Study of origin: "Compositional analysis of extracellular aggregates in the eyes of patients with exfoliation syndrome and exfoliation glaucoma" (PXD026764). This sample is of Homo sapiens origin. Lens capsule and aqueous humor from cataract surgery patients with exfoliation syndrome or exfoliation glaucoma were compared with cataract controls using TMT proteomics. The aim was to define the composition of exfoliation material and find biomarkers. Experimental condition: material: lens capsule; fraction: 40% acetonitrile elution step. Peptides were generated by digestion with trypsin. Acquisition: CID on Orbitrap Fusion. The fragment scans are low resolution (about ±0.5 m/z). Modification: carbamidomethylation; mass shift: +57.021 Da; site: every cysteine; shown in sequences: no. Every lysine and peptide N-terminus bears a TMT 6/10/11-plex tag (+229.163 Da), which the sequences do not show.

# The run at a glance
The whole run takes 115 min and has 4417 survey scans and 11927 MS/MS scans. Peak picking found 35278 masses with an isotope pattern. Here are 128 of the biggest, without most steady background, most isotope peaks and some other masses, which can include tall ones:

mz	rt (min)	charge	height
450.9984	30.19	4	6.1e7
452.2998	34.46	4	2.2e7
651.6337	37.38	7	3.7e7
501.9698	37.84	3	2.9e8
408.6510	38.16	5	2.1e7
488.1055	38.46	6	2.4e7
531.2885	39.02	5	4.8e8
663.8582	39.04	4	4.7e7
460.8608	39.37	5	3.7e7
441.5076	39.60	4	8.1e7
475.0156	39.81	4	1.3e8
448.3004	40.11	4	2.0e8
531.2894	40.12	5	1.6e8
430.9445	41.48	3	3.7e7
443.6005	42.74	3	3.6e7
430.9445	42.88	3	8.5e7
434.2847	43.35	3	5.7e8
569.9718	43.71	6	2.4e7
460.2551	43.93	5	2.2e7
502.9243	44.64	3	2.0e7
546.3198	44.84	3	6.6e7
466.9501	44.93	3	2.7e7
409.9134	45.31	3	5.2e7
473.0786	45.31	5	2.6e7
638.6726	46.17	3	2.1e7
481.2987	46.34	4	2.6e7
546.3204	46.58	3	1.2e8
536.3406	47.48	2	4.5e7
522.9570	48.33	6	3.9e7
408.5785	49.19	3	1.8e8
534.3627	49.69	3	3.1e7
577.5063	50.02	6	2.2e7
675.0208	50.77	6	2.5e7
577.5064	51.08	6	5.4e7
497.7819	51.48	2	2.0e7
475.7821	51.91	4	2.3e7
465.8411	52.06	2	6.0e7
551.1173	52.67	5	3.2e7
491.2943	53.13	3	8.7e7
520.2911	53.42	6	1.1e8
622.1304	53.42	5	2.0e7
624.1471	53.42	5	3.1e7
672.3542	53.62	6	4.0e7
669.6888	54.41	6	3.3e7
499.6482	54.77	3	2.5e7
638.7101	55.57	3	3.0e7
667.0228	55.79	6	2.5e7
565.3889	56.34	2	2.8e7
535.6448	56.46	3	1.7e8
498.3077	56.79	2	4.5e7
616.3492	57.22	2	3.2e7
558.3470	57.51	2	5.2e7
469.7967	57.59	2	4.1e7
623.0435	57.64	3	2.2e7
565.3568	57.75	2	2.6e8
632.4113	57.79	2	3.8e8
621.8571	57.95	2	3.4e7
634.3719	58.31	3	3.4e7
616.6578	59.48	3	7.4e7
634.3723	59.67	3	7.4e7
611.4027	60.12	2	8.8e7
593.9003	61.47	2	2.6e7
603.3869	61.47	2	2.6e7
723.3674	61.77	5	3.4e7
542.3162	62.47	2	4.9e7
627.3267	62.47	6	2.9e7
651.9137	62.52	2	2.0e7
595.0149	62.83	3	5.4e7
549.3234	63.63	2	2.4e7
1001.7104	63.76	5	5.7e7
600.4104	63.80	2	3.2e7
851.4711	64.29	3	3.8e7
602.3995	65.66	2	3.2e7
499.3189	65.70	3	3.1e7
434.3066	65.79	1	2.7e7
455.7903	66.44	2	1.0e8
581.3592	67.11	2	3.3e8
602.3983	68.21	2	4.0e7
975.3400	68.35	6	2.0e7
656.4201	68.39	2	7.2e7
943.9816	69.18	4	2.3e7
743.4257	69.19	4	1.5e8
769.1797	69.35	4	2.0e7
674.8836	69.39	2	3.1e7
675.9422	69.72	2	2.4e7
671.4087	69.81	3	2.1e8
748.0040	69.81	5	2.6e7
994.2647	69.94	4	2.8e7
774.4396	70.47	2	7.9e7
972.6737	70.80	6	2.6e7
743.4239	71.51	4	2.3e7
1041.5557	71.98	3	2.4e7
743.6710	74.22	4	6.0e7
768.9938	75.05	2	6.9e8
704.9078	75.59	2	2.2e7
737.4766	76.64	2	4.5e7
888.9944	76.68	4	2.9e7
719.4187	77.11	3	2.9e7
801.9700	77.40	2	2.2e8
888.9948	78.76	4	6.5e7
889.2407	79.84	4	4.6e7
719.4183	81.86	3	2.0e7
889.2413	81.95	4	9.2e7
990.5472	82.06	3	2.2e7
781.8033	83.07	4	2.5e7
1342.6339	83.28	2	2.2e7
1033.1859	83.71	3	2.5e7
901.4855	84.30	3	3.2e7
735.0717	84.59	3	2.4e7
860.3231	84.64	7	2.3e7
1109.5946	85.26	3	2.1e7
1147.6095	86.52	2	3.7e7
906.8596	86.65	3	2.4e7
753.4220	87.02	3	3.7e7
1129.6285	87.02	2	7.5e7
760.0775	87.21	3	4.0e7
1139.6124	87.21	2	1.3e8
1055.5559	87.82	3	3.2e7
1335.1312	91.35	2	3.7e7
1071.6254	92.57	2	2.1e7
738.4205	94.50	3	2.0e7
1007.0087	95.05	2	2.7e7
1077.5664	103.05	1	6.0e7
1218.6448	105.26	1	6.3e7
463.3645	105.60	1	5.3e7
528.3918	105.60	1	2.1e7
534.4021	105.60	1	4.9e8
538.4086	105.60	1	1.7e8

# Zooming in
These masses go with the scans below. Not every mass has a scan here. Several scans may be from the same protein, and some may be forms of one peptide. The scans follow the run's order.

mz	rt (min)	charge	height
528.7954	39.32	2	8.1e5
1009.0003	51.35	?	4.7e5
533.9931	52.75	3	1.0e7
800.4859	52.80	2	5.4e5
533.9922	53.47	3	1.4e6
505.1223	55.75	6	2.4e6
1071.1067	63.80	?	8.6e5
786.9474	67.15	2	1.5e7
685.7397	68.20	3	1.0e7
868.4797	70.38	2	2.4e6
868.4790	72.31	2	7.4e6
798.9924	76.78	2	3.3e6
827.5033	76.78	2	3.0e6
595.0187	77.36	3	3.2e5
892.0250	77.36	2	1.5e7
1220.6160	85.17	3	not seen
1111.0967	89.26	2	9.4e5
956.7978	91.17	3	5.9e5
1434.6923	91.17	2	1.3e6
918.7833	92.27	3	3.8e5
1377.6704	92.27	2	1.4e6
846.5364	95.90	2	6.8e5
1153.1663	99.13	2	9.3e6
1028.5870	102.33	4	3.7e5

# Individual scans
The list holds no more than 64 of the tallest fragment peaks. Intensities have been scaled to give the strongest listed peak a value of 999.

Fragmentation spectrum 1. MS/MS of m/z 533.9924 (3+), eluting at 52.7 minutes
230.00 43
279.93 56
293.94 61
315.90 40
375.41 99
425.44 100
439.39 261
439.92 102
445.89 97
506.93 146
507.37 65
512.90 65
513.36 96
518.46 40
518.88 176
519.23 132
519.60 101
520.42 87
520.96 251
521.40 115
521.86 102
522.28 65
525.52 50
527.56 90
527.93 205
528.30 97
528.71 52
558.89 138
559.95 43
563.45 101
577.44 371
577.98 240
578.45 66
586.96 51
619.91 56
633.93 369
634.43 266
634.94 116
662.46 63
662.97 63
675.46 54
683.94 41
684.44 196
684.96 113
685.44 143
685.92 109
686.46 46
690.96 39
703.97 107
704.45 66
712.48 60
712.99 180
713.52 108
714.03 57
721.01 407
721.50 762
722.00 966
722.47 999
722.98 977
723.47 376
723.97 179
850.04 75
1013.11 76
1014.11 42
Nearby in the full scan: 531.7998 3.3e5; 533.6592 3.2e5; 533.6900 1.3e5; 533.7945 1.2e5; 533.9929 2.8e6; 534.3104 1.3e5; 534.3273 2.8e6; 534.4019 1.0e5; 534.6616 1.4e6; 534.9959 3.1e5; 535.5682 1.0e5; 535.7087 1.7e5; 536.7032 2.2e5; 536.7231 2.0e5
Proposed sequence: KYQYLLTGR
Certainty: 0.99
From: Metalloproteinase inhibitor 3 (TIMP3, P35625)
Marked peaks:
445.89  y4
558.89  y5
279.93  y5 2+
722.00  y6
850.04  y7
425.44  y7 2+
1013.11  y8
506.93  y8 2+
586.96  b1
293.94  b1 2+
375.41  b2 2+
439.39  b3 2+
520.96  b4 2+
577.44  b5 2+
633.93  b6 2+
684.44  b7 2+
712.99  b8 2+
315.90  y3-NH3
527.93  parent-H2O 3+
559.95  y5 isotope
1014.11  y8 isotope

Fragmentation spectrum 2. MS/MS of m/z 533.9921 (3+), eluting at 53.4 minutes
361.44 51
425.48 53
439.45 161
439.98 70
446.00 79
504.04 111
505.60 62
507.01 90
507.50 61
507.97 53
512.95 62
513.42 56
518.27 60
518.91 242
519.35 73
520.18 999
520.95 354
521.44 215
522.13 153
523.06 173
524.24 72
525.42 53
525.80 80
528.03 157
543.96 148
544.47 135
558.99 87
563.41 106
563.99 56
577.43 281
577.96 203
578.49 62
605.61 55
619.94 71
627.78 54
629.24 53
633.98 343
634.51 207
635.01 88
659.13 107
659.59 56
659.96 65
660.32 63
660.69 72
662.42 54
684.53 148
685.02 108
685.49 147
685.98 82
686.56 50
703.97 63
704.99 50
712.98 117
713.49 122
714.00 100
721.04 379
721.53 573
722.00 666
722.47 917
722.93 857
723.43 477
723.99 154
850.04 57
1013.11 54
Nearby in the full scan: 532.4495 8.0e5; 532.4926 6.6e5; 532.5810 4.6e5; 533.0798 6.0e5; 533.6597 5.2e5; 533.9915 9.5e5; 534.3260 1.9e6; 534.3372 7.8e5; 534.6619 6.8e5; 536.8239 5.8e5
Proposed sequence: KYQYLLTGR
Certainty: 0.99
From: Metalloproteinase inhibitor 3 (TIMP3, P35625)
Marked peaks:
507.50  y8 2+
521.44  b4 2+
577.96  b5 2+
634.51  b6 2+
685.02  b7 2+
713.49  b8 2+
722.47  y6 or a2
528.03  parent-H2O 3+

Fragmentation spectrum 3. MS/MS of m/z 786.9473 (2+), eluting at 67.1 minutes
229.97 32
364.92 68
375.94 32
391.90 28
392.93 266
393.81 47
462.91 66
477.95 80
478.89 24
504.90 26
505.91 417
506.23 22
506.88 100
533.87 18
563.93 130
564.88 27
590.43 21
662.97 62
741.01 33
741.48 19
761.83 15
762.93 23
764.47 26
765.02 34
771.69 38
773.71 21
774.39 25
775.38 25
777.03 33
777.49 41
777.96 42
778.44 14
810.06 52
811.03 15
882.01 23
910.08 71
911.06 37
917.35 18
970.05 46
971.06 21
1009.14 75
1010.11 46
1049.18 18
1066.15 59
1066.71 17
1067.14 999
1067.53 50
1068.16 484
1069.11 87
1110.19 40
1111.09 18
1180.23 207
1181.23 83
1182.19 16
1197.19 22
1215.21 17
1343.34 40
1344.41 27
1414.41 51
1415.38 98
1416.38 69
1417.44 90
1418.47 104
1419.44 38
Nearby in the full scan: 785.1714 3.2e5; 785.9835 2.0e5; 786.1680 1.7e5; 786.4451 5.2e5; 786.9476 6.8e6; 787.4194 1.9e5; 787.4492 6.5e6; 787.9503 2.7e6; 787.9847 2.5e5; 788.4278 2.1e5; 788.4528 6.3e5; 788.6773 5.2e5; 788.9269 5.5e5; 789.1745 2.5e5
Proposed sequence: YLPCFVTSK
Certainty: 0.99
From: Metalloproteinase inhibitor 3 (TIMP3, P35625)
Marked peaks:
375.94  y1
462.91  y2
563.93  y3
662.97  y4
810.06  y5
970.05  y6
1067.14  y7
1180.23  y8
590.43  y8 2+
392.93  b1
505.91  b2
762.93  b4
910.08  b5
1009.14  b6
1110.19  b7
1197.19  b8
1049.18  y7-H2O
364.92  a1
477.95  a2
393.81  b1 isotope
564.88  y3 isotope
811.03  y5 isotope
911.06  b5 isotope
971.06  y6 isotope
1010.11  b6 isotope
1111.09  b7 isotope
1181.23  y8 isotope

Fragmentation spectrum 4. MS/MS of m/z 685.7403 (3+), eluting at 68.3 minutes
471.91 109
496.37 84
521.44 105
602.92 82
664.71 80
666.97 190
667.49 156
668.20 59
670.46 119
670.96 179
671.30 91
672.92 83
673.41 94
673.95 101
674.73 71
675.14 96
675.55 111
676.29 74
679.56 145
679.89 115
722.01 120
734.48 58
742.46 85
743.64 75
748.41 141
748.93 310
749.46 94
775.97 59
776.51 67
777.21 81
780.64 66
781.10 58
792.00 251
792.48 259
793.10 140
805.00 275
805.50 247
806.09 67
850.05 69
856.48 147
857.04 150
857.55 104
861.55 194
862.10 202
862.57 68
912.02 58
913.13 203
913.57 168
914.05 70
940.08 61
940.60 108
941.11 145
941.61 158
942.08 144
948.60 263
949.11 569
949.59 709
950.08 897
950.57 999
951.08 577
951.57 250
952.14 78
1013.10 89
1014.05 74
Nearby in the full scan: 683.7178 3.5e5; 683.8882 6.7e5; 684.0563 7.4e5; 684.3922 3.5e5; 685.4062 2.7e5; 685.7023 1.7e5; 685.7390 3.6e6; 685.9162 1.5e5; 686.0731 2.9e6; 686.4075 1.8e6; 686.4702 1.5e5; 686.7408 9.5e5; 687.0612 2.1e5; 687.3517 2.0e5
Relative to scan 1, the neutral mass is about 455.24 Da heavier. Moved by the same mass, divided by the ion's charge: scan 1's b4 2+ to 748.93 (b8 2+ here), b5 2+ to 805.50 (b9 2+ here), b8 2+ to 941.11 (b12 2+ here).
Proposed sequence: LEVNKYQYLLTGR
Certainty: 0.99
From: Metalloproteinase inhibitor 3 (TIMP3, P35625)
Marked peaks:
792.48  y11 2+
857.04  y12 2+
748.93  b8 2+
805.50  b9 2+
862.10  b10 2+
941.11  b12 2+
667.49  b7 2+ or b4-H2O
679.89  parent-H2O 3+

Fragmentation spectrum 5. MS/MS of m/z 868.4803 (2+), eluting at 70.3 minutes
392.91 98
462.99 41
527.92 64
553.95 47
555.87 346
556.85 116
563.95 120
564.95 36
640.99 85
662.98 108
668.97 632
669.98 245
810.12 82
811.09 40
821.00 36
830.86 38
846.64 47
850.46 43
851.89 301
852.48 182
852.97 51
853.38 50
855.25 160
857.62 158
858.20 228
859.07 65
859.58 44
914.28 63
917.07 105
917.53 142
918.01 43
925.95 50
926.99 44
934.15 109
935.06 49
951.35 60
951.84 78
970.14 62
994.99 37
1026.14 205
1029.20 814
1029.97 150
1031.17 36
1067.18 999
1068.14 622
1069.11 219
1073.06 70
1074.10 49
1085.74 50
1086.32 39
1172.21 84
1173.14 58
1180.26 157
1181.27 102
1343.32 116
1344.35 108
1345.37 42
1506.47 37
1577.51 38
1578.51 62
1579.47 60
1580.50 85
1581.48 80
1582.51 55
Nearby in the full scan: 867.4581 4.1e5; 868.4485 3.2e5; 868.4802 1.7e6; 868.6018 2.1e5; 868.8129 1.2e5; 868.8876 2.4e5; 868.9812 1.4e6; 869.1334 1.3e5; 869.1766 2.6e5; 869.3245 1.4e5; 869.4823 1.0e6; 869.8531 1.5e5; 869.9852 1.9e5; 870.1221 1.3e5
Relative to scan 3, the neutral mass is about 163.07 Da heavier. Shared peaks include that scan's b1, y2, y3, y4, y5, y6, y7 and y8. Shifted by that mass: that scan's b2 to 668.97 (b3 here), b5 to 1073.06 (b6 here), b6 to 1172.21 (b7 here).
Proposed sequence: YYLPCFVTSK
Certainty: 0.99
From: Metalloproteinase inhibitor 3 (TIMP3, P35625)
Marked peaks:
462.99  y2
563.95  y3
662.98  y4
810.12  y5
970.14  y6
1067.18  y7
1180.26  y8
1343.32  y9
392.91  b1
555.87  b2
668.97  b3
1073.06  b6
1172.21  b7
527.92  a2
640.99  a3
556.85  b2 isotope
564.95  y3 isotope
669.98  b3 isotope
811.09  y5 isotope
1068.14  y7 isotope
1074.10  b6 isotope
1173.14  b7 isotope
1181.27  y8 isotope
1344.35  y9 isotope

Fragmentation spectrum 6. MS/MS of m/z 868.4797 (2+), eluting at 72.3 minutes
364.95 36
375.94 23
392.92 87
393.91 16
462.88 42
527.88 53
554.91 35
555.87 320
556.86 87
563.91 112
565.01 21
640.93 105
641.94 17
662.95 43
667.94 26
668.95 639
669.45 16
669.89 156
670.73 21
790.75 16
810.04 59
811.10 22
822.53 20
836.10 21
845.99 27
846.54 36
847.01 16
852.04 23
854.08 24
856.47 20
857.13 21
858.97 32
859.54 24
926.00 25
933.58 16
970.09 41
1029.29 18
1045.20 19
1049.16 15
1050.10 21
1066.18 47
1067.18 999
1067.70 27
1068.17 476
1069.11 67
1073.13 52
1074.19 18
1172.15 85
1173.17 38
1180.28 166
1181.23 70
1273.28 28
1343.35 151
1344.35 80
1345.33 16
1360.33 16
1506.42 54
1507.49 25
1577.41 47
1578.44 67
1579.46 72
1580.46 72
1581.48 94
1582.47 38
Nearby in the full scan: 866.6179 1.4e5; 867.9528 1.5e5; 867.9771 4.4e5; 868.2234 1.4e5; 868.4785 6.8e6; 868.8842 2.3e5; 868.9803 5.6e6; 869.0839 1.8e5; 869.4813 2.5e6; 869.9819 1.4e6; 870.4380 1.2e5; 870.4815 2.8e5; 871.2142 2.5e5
Same precursor as scan 5, but 2 min later. The peaks in common include that scan's y2, y3, y4, y5, y6, y7, y8 and y9.
Proposed sequence: YYLPCFVTSK
Certainty: 0.99
From: Metalloproteinase inhibitor 3 (TIMP3, P35625)
Marked peaks:
375.94  y1
462.88  y2
563.91  y3
662.95  y4
810.04  y5
970.09  y6
1067.18  y7
1180.28  y8
1343.35  y9
392.92  b1
555.87  b2
668.95  b3
926.00  b5
1073.13  b6
1172.15  b7
1273.28  b8
1360.33  b9
1049.16  y7-H2O
1050.10  y7-NH3
364.95  a1
527.88  a2
640.93  a3
393.91  b1 isotope
556.86  b2 isotope
565.01  y3 isotope
811.10  y5 isotope
1074.19  b6 isotope
1173.17  b7 isotope
1181.23  y8 isotope
1344.35  y9 isotope

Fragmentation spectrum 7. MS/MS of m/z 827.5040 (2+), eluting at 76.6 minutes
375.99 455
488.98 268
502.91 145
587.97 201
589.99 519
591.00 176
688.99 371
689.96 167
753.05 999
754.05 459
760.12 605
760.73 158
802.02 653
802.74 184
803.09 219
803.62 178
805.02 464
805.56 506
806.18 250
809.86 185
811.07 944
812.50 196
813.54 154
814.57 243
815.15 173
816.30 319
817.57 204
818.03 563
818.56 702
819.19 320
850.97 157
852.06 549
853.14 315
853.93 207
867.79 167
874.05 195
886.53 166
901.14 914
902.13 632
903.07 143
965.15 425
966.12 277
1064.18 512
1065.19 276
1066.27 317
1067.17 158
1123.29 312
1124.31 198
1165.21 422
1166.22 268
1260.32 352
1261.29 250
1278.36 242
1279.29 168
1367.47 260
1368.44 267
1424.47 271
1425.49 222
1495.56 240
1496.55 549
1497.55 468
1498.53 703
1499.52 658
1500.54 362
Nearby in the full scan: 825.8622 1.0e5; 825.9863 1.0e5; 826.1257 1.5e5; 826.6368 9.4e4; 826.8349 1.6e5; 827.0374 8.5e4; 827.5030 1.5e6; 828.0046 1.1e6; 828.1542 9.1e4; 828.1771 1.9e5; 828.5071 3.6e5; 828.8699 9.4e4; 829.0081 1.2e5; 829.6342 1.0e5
Proposed sequence: GPFGTLVYTIK
Certainty: 0.99
From: Metalloproteinase inhibitor 3 (TIMP3, P35625)
Marked peaks:
375.99  y1
488.98  y2
589.99  y3
753.05  y4
852.06  y5
965.15  y6
1066.27  y7
1123.29  y8
1367.47  y10
587.97  b4
688.99  b5
802.02  b6
901.14  b7
1064.18  b8
1165.21  b9
1278.36  b10
1260.32  b10-H2O
502.91  a3
818.03  parent-H2O 2+
591.00  y3 isotope
689.96  b5 isotope
754.05  y4 isotope
853.14  y5 isotope
902.13  b7 isotope
966.12  y6 isotope
1065.19  b8 isotope
1067.17  y7 isotope
1124.31  y8 isotope
1166.22  b9 isotope
1261.29  b10-H2O isotope
1279.29  b10 isotope
1368.44  y10 isotope

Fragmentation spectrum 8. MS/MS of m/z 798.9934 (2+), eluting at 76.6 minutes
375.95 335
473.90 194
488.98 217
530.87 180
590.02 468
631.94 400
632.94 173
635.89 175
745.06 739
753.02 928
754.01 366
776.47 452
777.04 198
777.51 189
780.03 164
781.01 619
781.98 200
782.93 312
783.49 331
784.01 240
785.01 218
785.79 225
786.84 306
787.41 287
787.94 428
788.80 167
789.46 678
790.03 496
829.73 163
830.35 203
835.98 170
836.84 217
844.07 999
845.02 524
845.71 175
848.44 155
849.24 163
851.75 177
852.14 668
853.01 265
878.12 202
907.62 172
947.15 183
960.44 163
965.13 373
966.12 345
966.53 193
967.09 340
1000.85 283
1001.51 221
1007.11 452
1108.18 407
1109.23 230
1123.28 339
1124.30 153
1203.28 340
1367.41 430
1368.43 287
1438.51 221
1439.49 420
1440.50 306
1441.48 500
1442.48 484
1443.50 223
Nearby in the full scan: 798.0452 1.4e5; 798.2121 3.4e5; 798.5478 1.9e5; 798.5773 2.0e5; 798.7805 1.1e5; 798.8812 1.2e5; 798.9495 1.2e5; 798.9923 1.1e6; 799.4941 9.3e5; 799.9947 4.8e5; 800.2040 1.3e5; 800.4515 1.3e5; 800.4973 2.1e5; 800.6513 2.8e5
Compared with scan 7, the neutral mass is about 57.02 Da lighter. The two peak together, so the shorter may have broken off the longer in the ion source. Recurring here: scan 7's y1, y2, y3, y4, y5, y6 and y8. Moved by the same mass: scan 7's b4 to 530.87 (b3 here), b5 to 631.94 (b4 here), b6 to 745.06 (b5 here), b7 to 844.07 (b6 here), b8 to 1007.11 (b7 here).
Proposed sequence: PFGTLVYTIK
Certainty: 0.99
From: Metalloproteinase inhibitor 3 (TIMP3, P35625)
Marked peaks:
375.95  y1
488.98  y2
590.02  y3
753.02  y4
852.14  y5
965.13  y6
1123.28  y8
635.89  y9 2+
473.90  b2
530.87  b3
631.94  b4
745.06  b5
844.07  b6
1007.11  b7
1108.18  b8
947.15  y6-H2O
1203.28  b9-H2O
790.03  parent-H2O 2+
632.94  b4 isotope
754.01  y4 isotope
845.02  b6 isotope
853.01  y5 isotope
1109.23  b8 isotope
1124.30  y8 isotope

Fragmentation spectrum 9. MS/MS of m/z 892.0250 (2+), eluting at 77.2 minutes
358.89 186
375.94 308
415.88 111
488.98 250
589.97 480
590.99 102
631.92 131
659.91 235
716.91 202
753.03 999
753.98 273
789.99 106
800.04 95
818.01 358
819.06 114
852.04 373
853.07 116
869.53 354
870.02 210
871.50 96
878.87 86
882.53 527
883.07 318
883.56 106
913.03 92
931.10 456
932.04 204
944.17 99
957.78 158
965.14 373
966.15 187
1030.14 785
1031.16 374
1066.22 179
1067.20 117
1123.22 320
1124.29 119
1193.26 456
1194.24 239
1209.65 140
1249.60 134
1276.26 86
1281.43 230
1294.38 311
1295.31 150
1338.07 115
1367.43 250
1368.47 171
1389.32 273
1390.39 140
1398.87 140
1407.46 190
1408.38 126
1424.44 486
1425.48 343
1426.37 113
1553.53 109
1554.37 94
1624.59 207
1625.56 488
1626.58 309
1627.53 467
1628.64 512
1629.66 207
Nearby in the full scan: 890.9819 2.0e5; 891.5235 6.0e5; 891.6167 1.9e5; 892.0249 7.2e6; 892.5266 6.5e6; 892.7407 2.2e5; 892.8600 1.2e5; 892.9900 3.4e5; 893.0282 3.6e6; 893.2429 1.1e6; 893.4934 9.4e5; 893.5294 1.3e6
Compared with scan 7, the neutral mass is about 129.04 Da heavier. Shared peaks include that scan's y2, y3, y4, y5, y6, y7, y8 and y10. Moved by the same mass: that scan's b4 to 716.91 (b5 here), b5 to 818.01 (b6 here), b6 to 931.10 (b7 here), b7 to 1030.14 (b8 here), b8 to 1193.26 (b9 here).
Proposed sequence: EGPFGTLVYTIK
Certainty: 0.99
From: Metalloproteinase inhibitor 3 (TIMP3, P35625)
Marked peaks:
375.94  y1
488.98  y2
589.97  y3
753.03  y4
852.04  y5
965.14  y6
1066.22  y7
1123.22  y8
1367.43  y10
1424.44  y11
415.88  b2
659.91  b4
716.91  b5
818.01  b6
931.10  b7
1030.14  b8
1193.26  b9
1294.38  b10
800.04  b6-H2O
913.03  b7-H2O
1276.26  b10-H2O
1389.32  b11-H2O
631.92  a4
358.89  b1 or y1-NH3
1407.46  b11 or y11-NH3
882.53  parent-H2O 2+
590.99  y3 isotope
753.98  y4 isotope
819.06  b6 isotope
853.07  y5 isotope
932.04  b7 isotope
966.15  y6 isotope
1031.16  b8 isotope
1067.20  y7 isotope
1124.29  y8 isotope
1194.24  b9 isotope
1295.31  b10 isotope
1368.47  y10 isotope
1390.39  b11-H2O isotope
1425.48  y11 isotope

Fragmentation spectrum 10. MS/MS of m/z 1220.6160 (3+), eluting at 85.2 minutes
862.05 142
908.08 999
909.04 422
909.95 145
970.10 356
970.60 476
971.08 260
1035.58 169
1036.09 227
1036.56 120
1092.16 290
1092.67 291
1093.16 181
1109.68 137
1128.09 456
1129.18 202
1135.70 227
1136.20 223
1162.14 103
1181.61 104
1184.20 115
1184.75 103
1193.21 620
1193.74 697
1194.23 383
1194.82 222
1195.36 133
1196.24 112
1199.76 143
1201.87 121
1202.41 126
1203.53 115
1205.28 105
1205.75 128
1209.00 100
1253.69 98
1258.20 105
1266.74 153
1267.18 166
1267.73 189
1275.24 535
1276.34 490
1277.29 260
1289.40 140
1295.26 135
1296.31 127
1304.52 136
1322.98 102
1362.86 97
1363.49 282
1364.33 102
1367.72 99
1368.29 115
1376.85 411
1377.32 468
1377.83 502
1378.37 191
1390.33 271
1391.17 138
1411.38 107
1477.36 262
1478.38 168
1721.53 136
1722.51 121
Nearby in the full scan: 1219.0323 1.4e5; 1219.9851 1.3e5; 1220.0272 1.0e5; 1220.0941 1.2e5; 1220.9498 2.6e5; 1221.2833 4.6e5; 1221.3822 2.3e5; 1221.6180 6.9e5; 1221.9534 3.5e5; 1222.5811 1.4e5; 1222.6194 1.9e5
Proposed sequence: FVTSKNECLWTDMLSNFGYPGYQSK
Certainty: 0.55
From: Metalloproteinase inhibitor 3 (TIMP3, P35625), if the peptide is right
Marked peaks:
908.08  y6
1275.24  y9
970.60  b12 2+
1036.09  b13 2+
1092.16  b14 2+
1135.70  b15 2+
1193.21  b16 2+
1376.85  b19 2+
909.04  y6 isotope
1276.34  y9 isotope

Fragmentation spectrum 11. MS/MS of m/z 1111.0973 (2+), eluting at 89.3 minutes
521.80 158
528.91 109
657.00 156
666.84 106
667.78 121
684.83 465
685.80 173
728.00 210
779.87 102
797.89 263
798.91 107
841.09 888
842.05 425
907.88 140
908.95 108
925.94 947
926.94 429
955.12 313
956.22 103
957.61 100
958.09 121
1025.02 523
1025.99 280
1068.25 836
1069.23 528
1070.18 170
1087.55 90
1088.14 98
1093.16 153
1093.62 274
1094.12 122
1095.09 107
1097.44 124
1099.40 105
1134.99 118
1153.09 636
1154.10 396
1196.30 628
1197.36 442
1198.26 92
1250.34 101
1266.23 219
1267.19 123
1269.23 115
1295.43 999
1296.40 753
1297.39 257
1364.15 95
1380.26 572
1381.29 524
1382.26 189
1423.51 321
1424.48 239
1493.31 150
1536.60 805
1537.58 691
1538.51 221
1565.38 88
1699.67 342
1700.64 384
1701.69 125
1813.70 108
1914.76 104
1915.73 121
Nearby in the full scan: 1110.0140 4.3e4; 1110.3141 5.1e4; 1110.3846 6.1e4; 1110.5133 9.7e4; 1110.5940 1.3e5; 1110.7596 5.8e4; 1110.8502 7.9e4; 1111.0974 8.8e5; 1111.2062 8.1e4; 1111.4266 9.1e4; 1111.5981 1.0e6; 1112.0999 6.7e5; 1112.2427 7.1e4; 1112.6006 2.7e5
Proposed sequence: SVLQAINLQVQIYNTCQ
Certainty: 0.99
From: Laminin subunit beta-2 (LAMB2, P55268)
Marked peaks:
521.80  y4
684.83  y5
797.89  y6
925.94  y7
1025.02  y8
1153.09  y9
1266.23  y10
1380.26  y11
1493.31  y12
528.91  b3
657.00  b4
728.00  b5
841.09  b6
955.12  b7
1068.25  b8
1196.30  b9
1295.43  b10
1423.51  b11
1536.60  b12
1699.67  b13
1813.70  b14
1914.76  b15
666.84  y5-H2O
667.78  y5-NH3
779.87  y6-H2O
685.80  y5 isotope
798.91  y6 isotope
842.05  b6 isotope
926.94  y7 isotope
956.22  b7 isotope
1025.99  y8 isotope
1069.23  b8 isotope
1154.10  y9 isotope
1197.36  b9 isotope
1267.19  y10 isotope
1296.40  b10 isotope
1381.29  y11 isotope
1424.48  b11 isotope
1537.58  b12 isotope
1700.64  b13 isotope
1915.73  b15 isotope

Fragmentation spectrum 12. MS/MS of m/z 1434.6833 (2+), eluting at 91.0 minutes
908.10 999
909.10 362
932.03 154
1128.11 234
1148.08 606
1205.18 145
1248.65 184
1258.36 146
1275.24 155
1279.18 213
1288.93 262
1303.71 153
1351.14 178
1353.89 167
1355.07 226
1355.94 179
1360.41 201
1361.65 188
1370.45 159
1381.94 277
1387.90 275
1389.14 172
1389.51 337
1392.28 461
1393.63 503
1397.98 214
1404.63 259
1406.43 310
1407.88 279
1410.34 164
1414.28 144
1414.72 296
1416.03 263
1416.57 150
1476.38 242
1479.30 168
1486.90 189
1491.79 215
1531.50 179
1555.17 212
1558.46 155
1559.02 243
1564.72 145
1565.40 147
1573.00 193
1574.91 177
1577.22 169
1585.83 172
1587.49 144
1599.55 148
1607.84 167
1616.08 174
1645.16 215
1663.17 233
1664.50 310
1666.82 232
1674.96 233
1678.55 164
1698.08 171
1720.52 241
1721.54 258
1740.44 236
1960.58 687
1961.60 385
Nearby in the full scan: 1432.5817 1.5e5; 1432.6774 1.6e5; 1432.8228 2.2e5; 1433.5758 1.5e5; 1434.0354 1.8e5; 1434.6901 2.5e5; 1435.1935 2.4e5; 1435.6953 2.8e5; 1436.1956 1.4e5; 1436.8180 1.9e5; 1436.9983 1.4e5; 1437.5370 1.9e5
Proposed sequence: NECLWTDMLSNFGYPGYQSK
Certainty: 0.85
From: Metalloproteinase inhibitor 3 (TIMP3, P35625)
Marked peaks:
908.10  y6
1128.11  y8
1275.24  y9
1389.51  y10
1476.38  y11
1720.52  y13
932.03  b5
1148.08  b7
1279.18  b8
1392.28  b9
1479.30  b10
1740.44  b12
1960.58  b14
1258.36  y9-NH3
909.10  y6 isotope
1721.54  y13 isotope
1961.60  b14 isotope

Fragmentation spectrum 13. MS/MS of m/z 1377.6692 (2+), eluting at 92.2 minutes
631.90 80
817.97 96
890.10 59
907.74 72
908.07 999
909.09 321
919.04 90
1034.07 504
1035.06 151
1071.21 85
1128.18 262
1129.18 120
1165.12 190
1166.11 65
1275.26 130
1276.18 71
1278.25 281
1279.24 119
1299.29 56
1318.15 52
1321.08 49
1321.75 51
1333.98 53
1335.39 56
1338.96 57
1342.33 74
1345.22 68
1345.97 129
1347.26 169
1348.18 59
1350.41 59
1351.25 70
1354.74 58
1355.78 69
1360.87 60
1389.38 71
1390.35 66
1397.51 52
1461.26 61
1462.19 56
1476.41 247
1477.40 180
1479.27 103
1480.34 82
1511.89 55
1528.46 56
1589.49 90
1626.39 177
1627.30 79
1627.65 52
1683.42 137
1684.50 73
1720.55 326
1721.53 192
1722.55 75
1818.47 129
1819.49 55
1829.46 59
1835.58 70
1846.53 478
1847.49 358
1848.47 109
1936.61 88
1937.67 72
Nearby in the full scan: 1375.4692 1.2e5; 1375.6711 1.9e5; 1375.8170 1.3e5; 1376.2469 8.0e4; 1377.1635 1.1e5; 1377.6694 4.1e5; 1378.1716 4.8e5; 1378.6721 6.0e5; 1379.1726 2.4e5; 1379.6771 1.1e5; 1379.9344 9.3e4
Against scan 12, this peptide measures about 114.03 Da lighter. Shared peaks include that scan's y6, y8, y9, y10, y11 and y13. Shifted by that mass: that scan's b5 to 817.97 (b4 here), b7 to 1034.07 (b6 here), b8 to 1165.12 (b7 here), b9 to 1278.25 (b8 here), b12 to 1626.39 (b11 here).
Proposed sequence: ECLWTDMLSNFGYPGYQSK
Certainty: 0.99
From: Metalloproteinase inhibitor 3 (TIMP3, P35625)
Marked peaks:
908.07  y6
1071.21  y7
1128.18  y8
1275.26  y9
1389.38  y10
1476.41  y11
1589.49  y12
1720.55  y13
1835.58  y14
1936.61  y15
631.90  b3
817.97  b4
919.04  b5
1034.07  b6
1165.12  b7
1278.25  b8
1479.27  b10
1626.39  b11
1683.42  b12
1846.53  b13
890.10  y6-H2O
1347.26  b9-H2O
1461.26  b10-H2O
1829.46  b13-NH3
1818.47  y14-NH3 or a13
909.09  y6 isotope
1035.06  b6 isotope
1129.18  y8 isotope
1166.11  b7 isotope
1276.18  y9 isotope
1279.24  b8 isotope
1348.18  b9-H2O isotope
1390.35  y10 isotope
1477.40  y11 isotope
1480.34  b10 isotope
1627.30  b11 isotope
1684.50  b12 isotope
1721.53  y13 isotope
1847.49  b13 isotope
1937.67  y15 isotope

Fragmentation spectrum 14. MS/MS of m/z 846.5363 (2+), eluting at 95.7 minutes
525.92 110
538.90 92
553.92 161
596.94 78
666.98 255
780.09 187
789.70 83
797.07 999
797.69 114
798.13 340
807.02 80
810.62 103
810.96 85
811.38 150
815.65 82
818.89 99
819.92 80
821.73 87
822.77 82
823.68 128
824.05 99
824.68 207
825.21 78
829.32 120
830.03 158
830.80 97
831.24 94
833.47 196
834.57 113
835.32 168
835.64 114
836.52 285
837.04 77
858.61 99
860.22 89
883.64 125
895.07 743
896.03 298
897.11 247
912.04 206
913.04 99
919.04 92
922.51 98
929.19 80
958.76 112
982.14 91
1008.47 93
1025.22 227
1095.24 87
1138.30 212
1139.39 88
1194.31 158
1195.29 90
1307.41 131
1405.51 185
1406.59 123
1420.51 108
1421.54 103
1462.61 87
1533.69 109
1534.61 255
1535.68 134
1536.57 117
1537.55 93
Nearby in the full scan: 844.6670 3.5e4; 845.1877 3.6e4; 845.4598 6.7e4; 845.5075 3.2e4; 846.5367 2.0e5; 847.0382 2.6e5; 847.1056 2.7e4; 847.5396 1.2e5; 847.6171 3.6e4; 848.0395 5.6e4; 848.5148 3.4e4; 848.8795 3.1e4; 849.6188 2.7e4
Proposed sequence: GPGLLIDSLVLLPR
Certainty: 0.99
From: Laminin subunit beta-2 (LAMB2, P55268)
Marked peaks:
596.94  y5
797.07  y7
1025.22  y9
1138.30  y10
1405.51  y13
553.92  b4
666.98  b5
780.09  b6
895.07  b7
982.14  b8
1095.24  b9
1194.31  b10
1307.41  b11
1420.51  b12
525.92  a4
837.04  parent-H2O 2+
896.03  b7 isotope
1139.39  y10 isotope
1195.29  b10 isotope
1406.59  y13 isotope
1421.54  b12 isotope

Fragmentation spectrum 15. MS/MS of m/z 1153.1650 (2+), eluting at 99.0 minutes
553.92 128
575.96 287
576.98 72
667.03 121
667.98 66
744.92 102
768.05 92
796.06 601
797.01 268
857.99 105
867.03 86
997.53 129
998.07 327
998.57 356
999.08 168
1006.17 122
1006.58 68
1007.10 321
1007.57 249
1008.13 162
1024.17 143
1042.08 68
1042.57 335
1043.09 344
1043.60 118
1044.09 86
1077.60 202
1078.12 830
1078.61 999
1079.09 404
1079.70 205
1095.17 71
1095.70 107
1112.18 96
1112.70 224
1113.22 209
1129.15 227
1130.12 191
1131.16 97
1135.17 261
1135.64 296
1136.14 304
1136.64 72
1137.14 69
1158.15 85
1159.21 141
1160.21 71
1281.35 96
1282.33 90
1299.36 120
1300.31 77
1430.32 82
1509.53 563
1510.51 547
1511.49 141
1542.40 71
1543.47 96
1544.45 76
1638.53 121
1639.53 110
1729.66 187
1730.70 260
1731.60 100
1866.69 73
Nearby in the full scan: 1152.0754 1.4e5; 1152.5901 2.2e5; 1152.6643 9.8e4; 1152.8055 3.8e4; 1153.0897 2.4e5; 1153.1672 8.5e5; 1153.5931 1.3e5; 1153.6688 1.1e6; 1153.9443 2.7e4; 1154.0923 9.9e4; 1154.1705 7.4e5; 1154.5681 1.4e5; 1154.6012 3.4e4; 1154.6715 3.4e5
Proposed sequence: PINLEPIFQGYIDSLK
Certainty: 0.60
From: Keratin, type II cytoskeletal 2 epidermal (KRT2, P35908) (or a close relative), a common contaminant, if the peptide is right
Marked peaks:
575.96  y3
1024.17  y7
1299.36  y9
1509.53  y11
1638.53  y12
553.92  b3
667.03  b4
796.06  b5
1006.58  b7
1729.66  b13
1281.35  b9 or y9-H2O
576.98  y3 isotope
667.98  b4 isotope
797.01  b5 isotope
1300.31  y9 isotope
1510.51  y11 isotope
1639.53  y12 isotope

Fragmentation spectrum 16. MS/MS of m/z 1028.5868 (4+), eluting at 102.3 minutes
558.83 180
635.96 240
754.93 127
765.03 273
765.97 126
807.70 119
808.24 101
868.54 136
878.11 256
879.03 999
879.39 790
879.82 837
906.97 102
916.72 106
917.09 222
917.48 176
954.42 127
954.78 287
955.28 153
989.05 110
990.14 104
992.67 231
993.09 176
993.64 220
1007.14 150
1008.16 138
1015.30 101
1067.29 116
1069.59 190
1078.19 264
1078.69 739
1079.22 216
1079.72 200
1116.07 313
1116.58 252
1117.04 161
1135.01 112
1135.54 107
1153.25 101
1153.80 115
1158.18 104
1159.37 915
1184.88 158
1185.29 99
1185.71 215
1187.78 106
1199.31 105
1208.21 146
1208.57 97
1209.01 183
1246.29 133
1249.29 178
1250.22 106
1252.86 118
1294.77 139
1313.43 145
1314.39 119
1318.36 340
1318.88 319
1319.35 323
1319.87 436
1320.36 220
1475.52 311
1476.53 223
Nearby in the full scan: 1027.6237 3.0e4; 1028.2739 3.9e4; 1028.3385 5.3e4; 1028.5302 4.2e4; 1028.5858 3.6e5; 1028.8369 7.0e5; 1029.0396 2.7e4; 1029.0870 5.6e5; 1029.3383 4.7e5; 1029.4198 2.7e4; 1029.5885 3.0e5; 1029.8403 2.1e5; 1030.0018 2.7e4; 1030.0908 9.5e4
Proposed sequence: DVDNAYMIKVELQSKVDLLNQEIEFLK
Certainty: 0.99
From: Keratin, type II cytoskeletal 2 epidermal (KRT2, P35908) (or a close relative), a common contaminant
Marked peaks:
635.96  y3
765.03  y4
878.11  y5
1007.14  y6
1249.29  y8
1475.52  y10
1067.29  y14 2+
1187.78  y16 2+
1184.88  y24 3+
558.83  b3
906.97  b6
1318.36  b17 2+
879.39  b17 3+
1078.69  b22 3+
1116.07  b23 3+
1159.37  b24 3+
868.54  b11 2+ or y18 3+
765.97  y4 isotope
1250.22  y8 isotope
1476.53  y10 isotope

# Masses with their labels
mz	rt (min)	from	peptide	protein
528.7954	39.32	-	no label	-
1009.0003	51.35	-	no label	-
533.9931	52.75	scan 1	KYQYLLTGR	TIMP3
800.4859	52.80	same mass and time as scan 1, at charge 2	KYQYLLTGR	TIMP3
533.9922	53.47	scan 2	KYQYLLTGR	TIMP3
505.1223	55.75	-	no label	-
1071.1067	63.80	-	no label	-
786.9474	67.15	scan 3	YLPCFVTSK	TIMP3
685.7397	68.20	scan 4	LEVNKYQYLLTGR	TIMP3
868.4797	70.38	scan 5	YYLPCFVTSK	TIMP3
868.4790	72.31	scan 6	YYLPCFVTSK	TIMP3
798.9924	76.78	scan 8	PFGTLVYTIK	TIMP3
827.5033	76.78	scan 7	GPFGTLVYTIK	TIMP3
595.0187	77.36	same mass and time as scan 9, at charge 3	EGPFGTLVYTIK	TIMP3
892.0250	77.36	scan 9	EGPFGTLVYTIK	TIMP3
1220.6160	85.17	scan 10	FVTSKNECLWTDMLSNFGYPGYQSK (uncertain)	TIMP3, if the peptide is right
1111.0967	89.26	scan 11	SVLQAINLQVQIYNTCQ	LAMB2
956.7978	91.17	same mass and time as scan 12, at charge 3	NECLWTDMLSNFGYPGYQSK	TIMP3
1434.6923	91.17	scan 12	NECLWTDMLSNFGYPGYQSK	TIMP3
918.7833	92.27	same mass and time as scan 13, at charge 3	ECLWTDMLSNFGYPGYQSK	TIMP3
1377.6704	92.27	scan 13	ECLWTDMLSNFGYPGYQSK	TIMP3
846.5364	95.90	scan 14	GPGLLIDSLVLLPR	LAMB2
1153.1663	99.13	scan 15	PINLEPIFQGYIDSLK (uncertain)	KRT2 (or a close relative), a contaminant, if the peptide is right
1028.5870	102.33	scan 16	DVDNAYMIKVELQSKVDLLNQEIEFLK	KRT2 (or a close relative), a contaminant

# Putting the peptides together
- Scans 1, 2, 3, 4, 5, 6, 7, 8, 9, 12 and 13: 9 peptides of Metalloproteinase inhibitor 3 (TIMP3, P35625). These scans cover residues 54-65, 95-107 and 151-180 of its 211 residues. Scan 10 may belong here too.
- Scans 11 and 14: 2 peptides of Laminin subunit beta-2 (LAMB2, P55268). These scans cover residues 710-723 and 1782-1798 of its 1798 residues.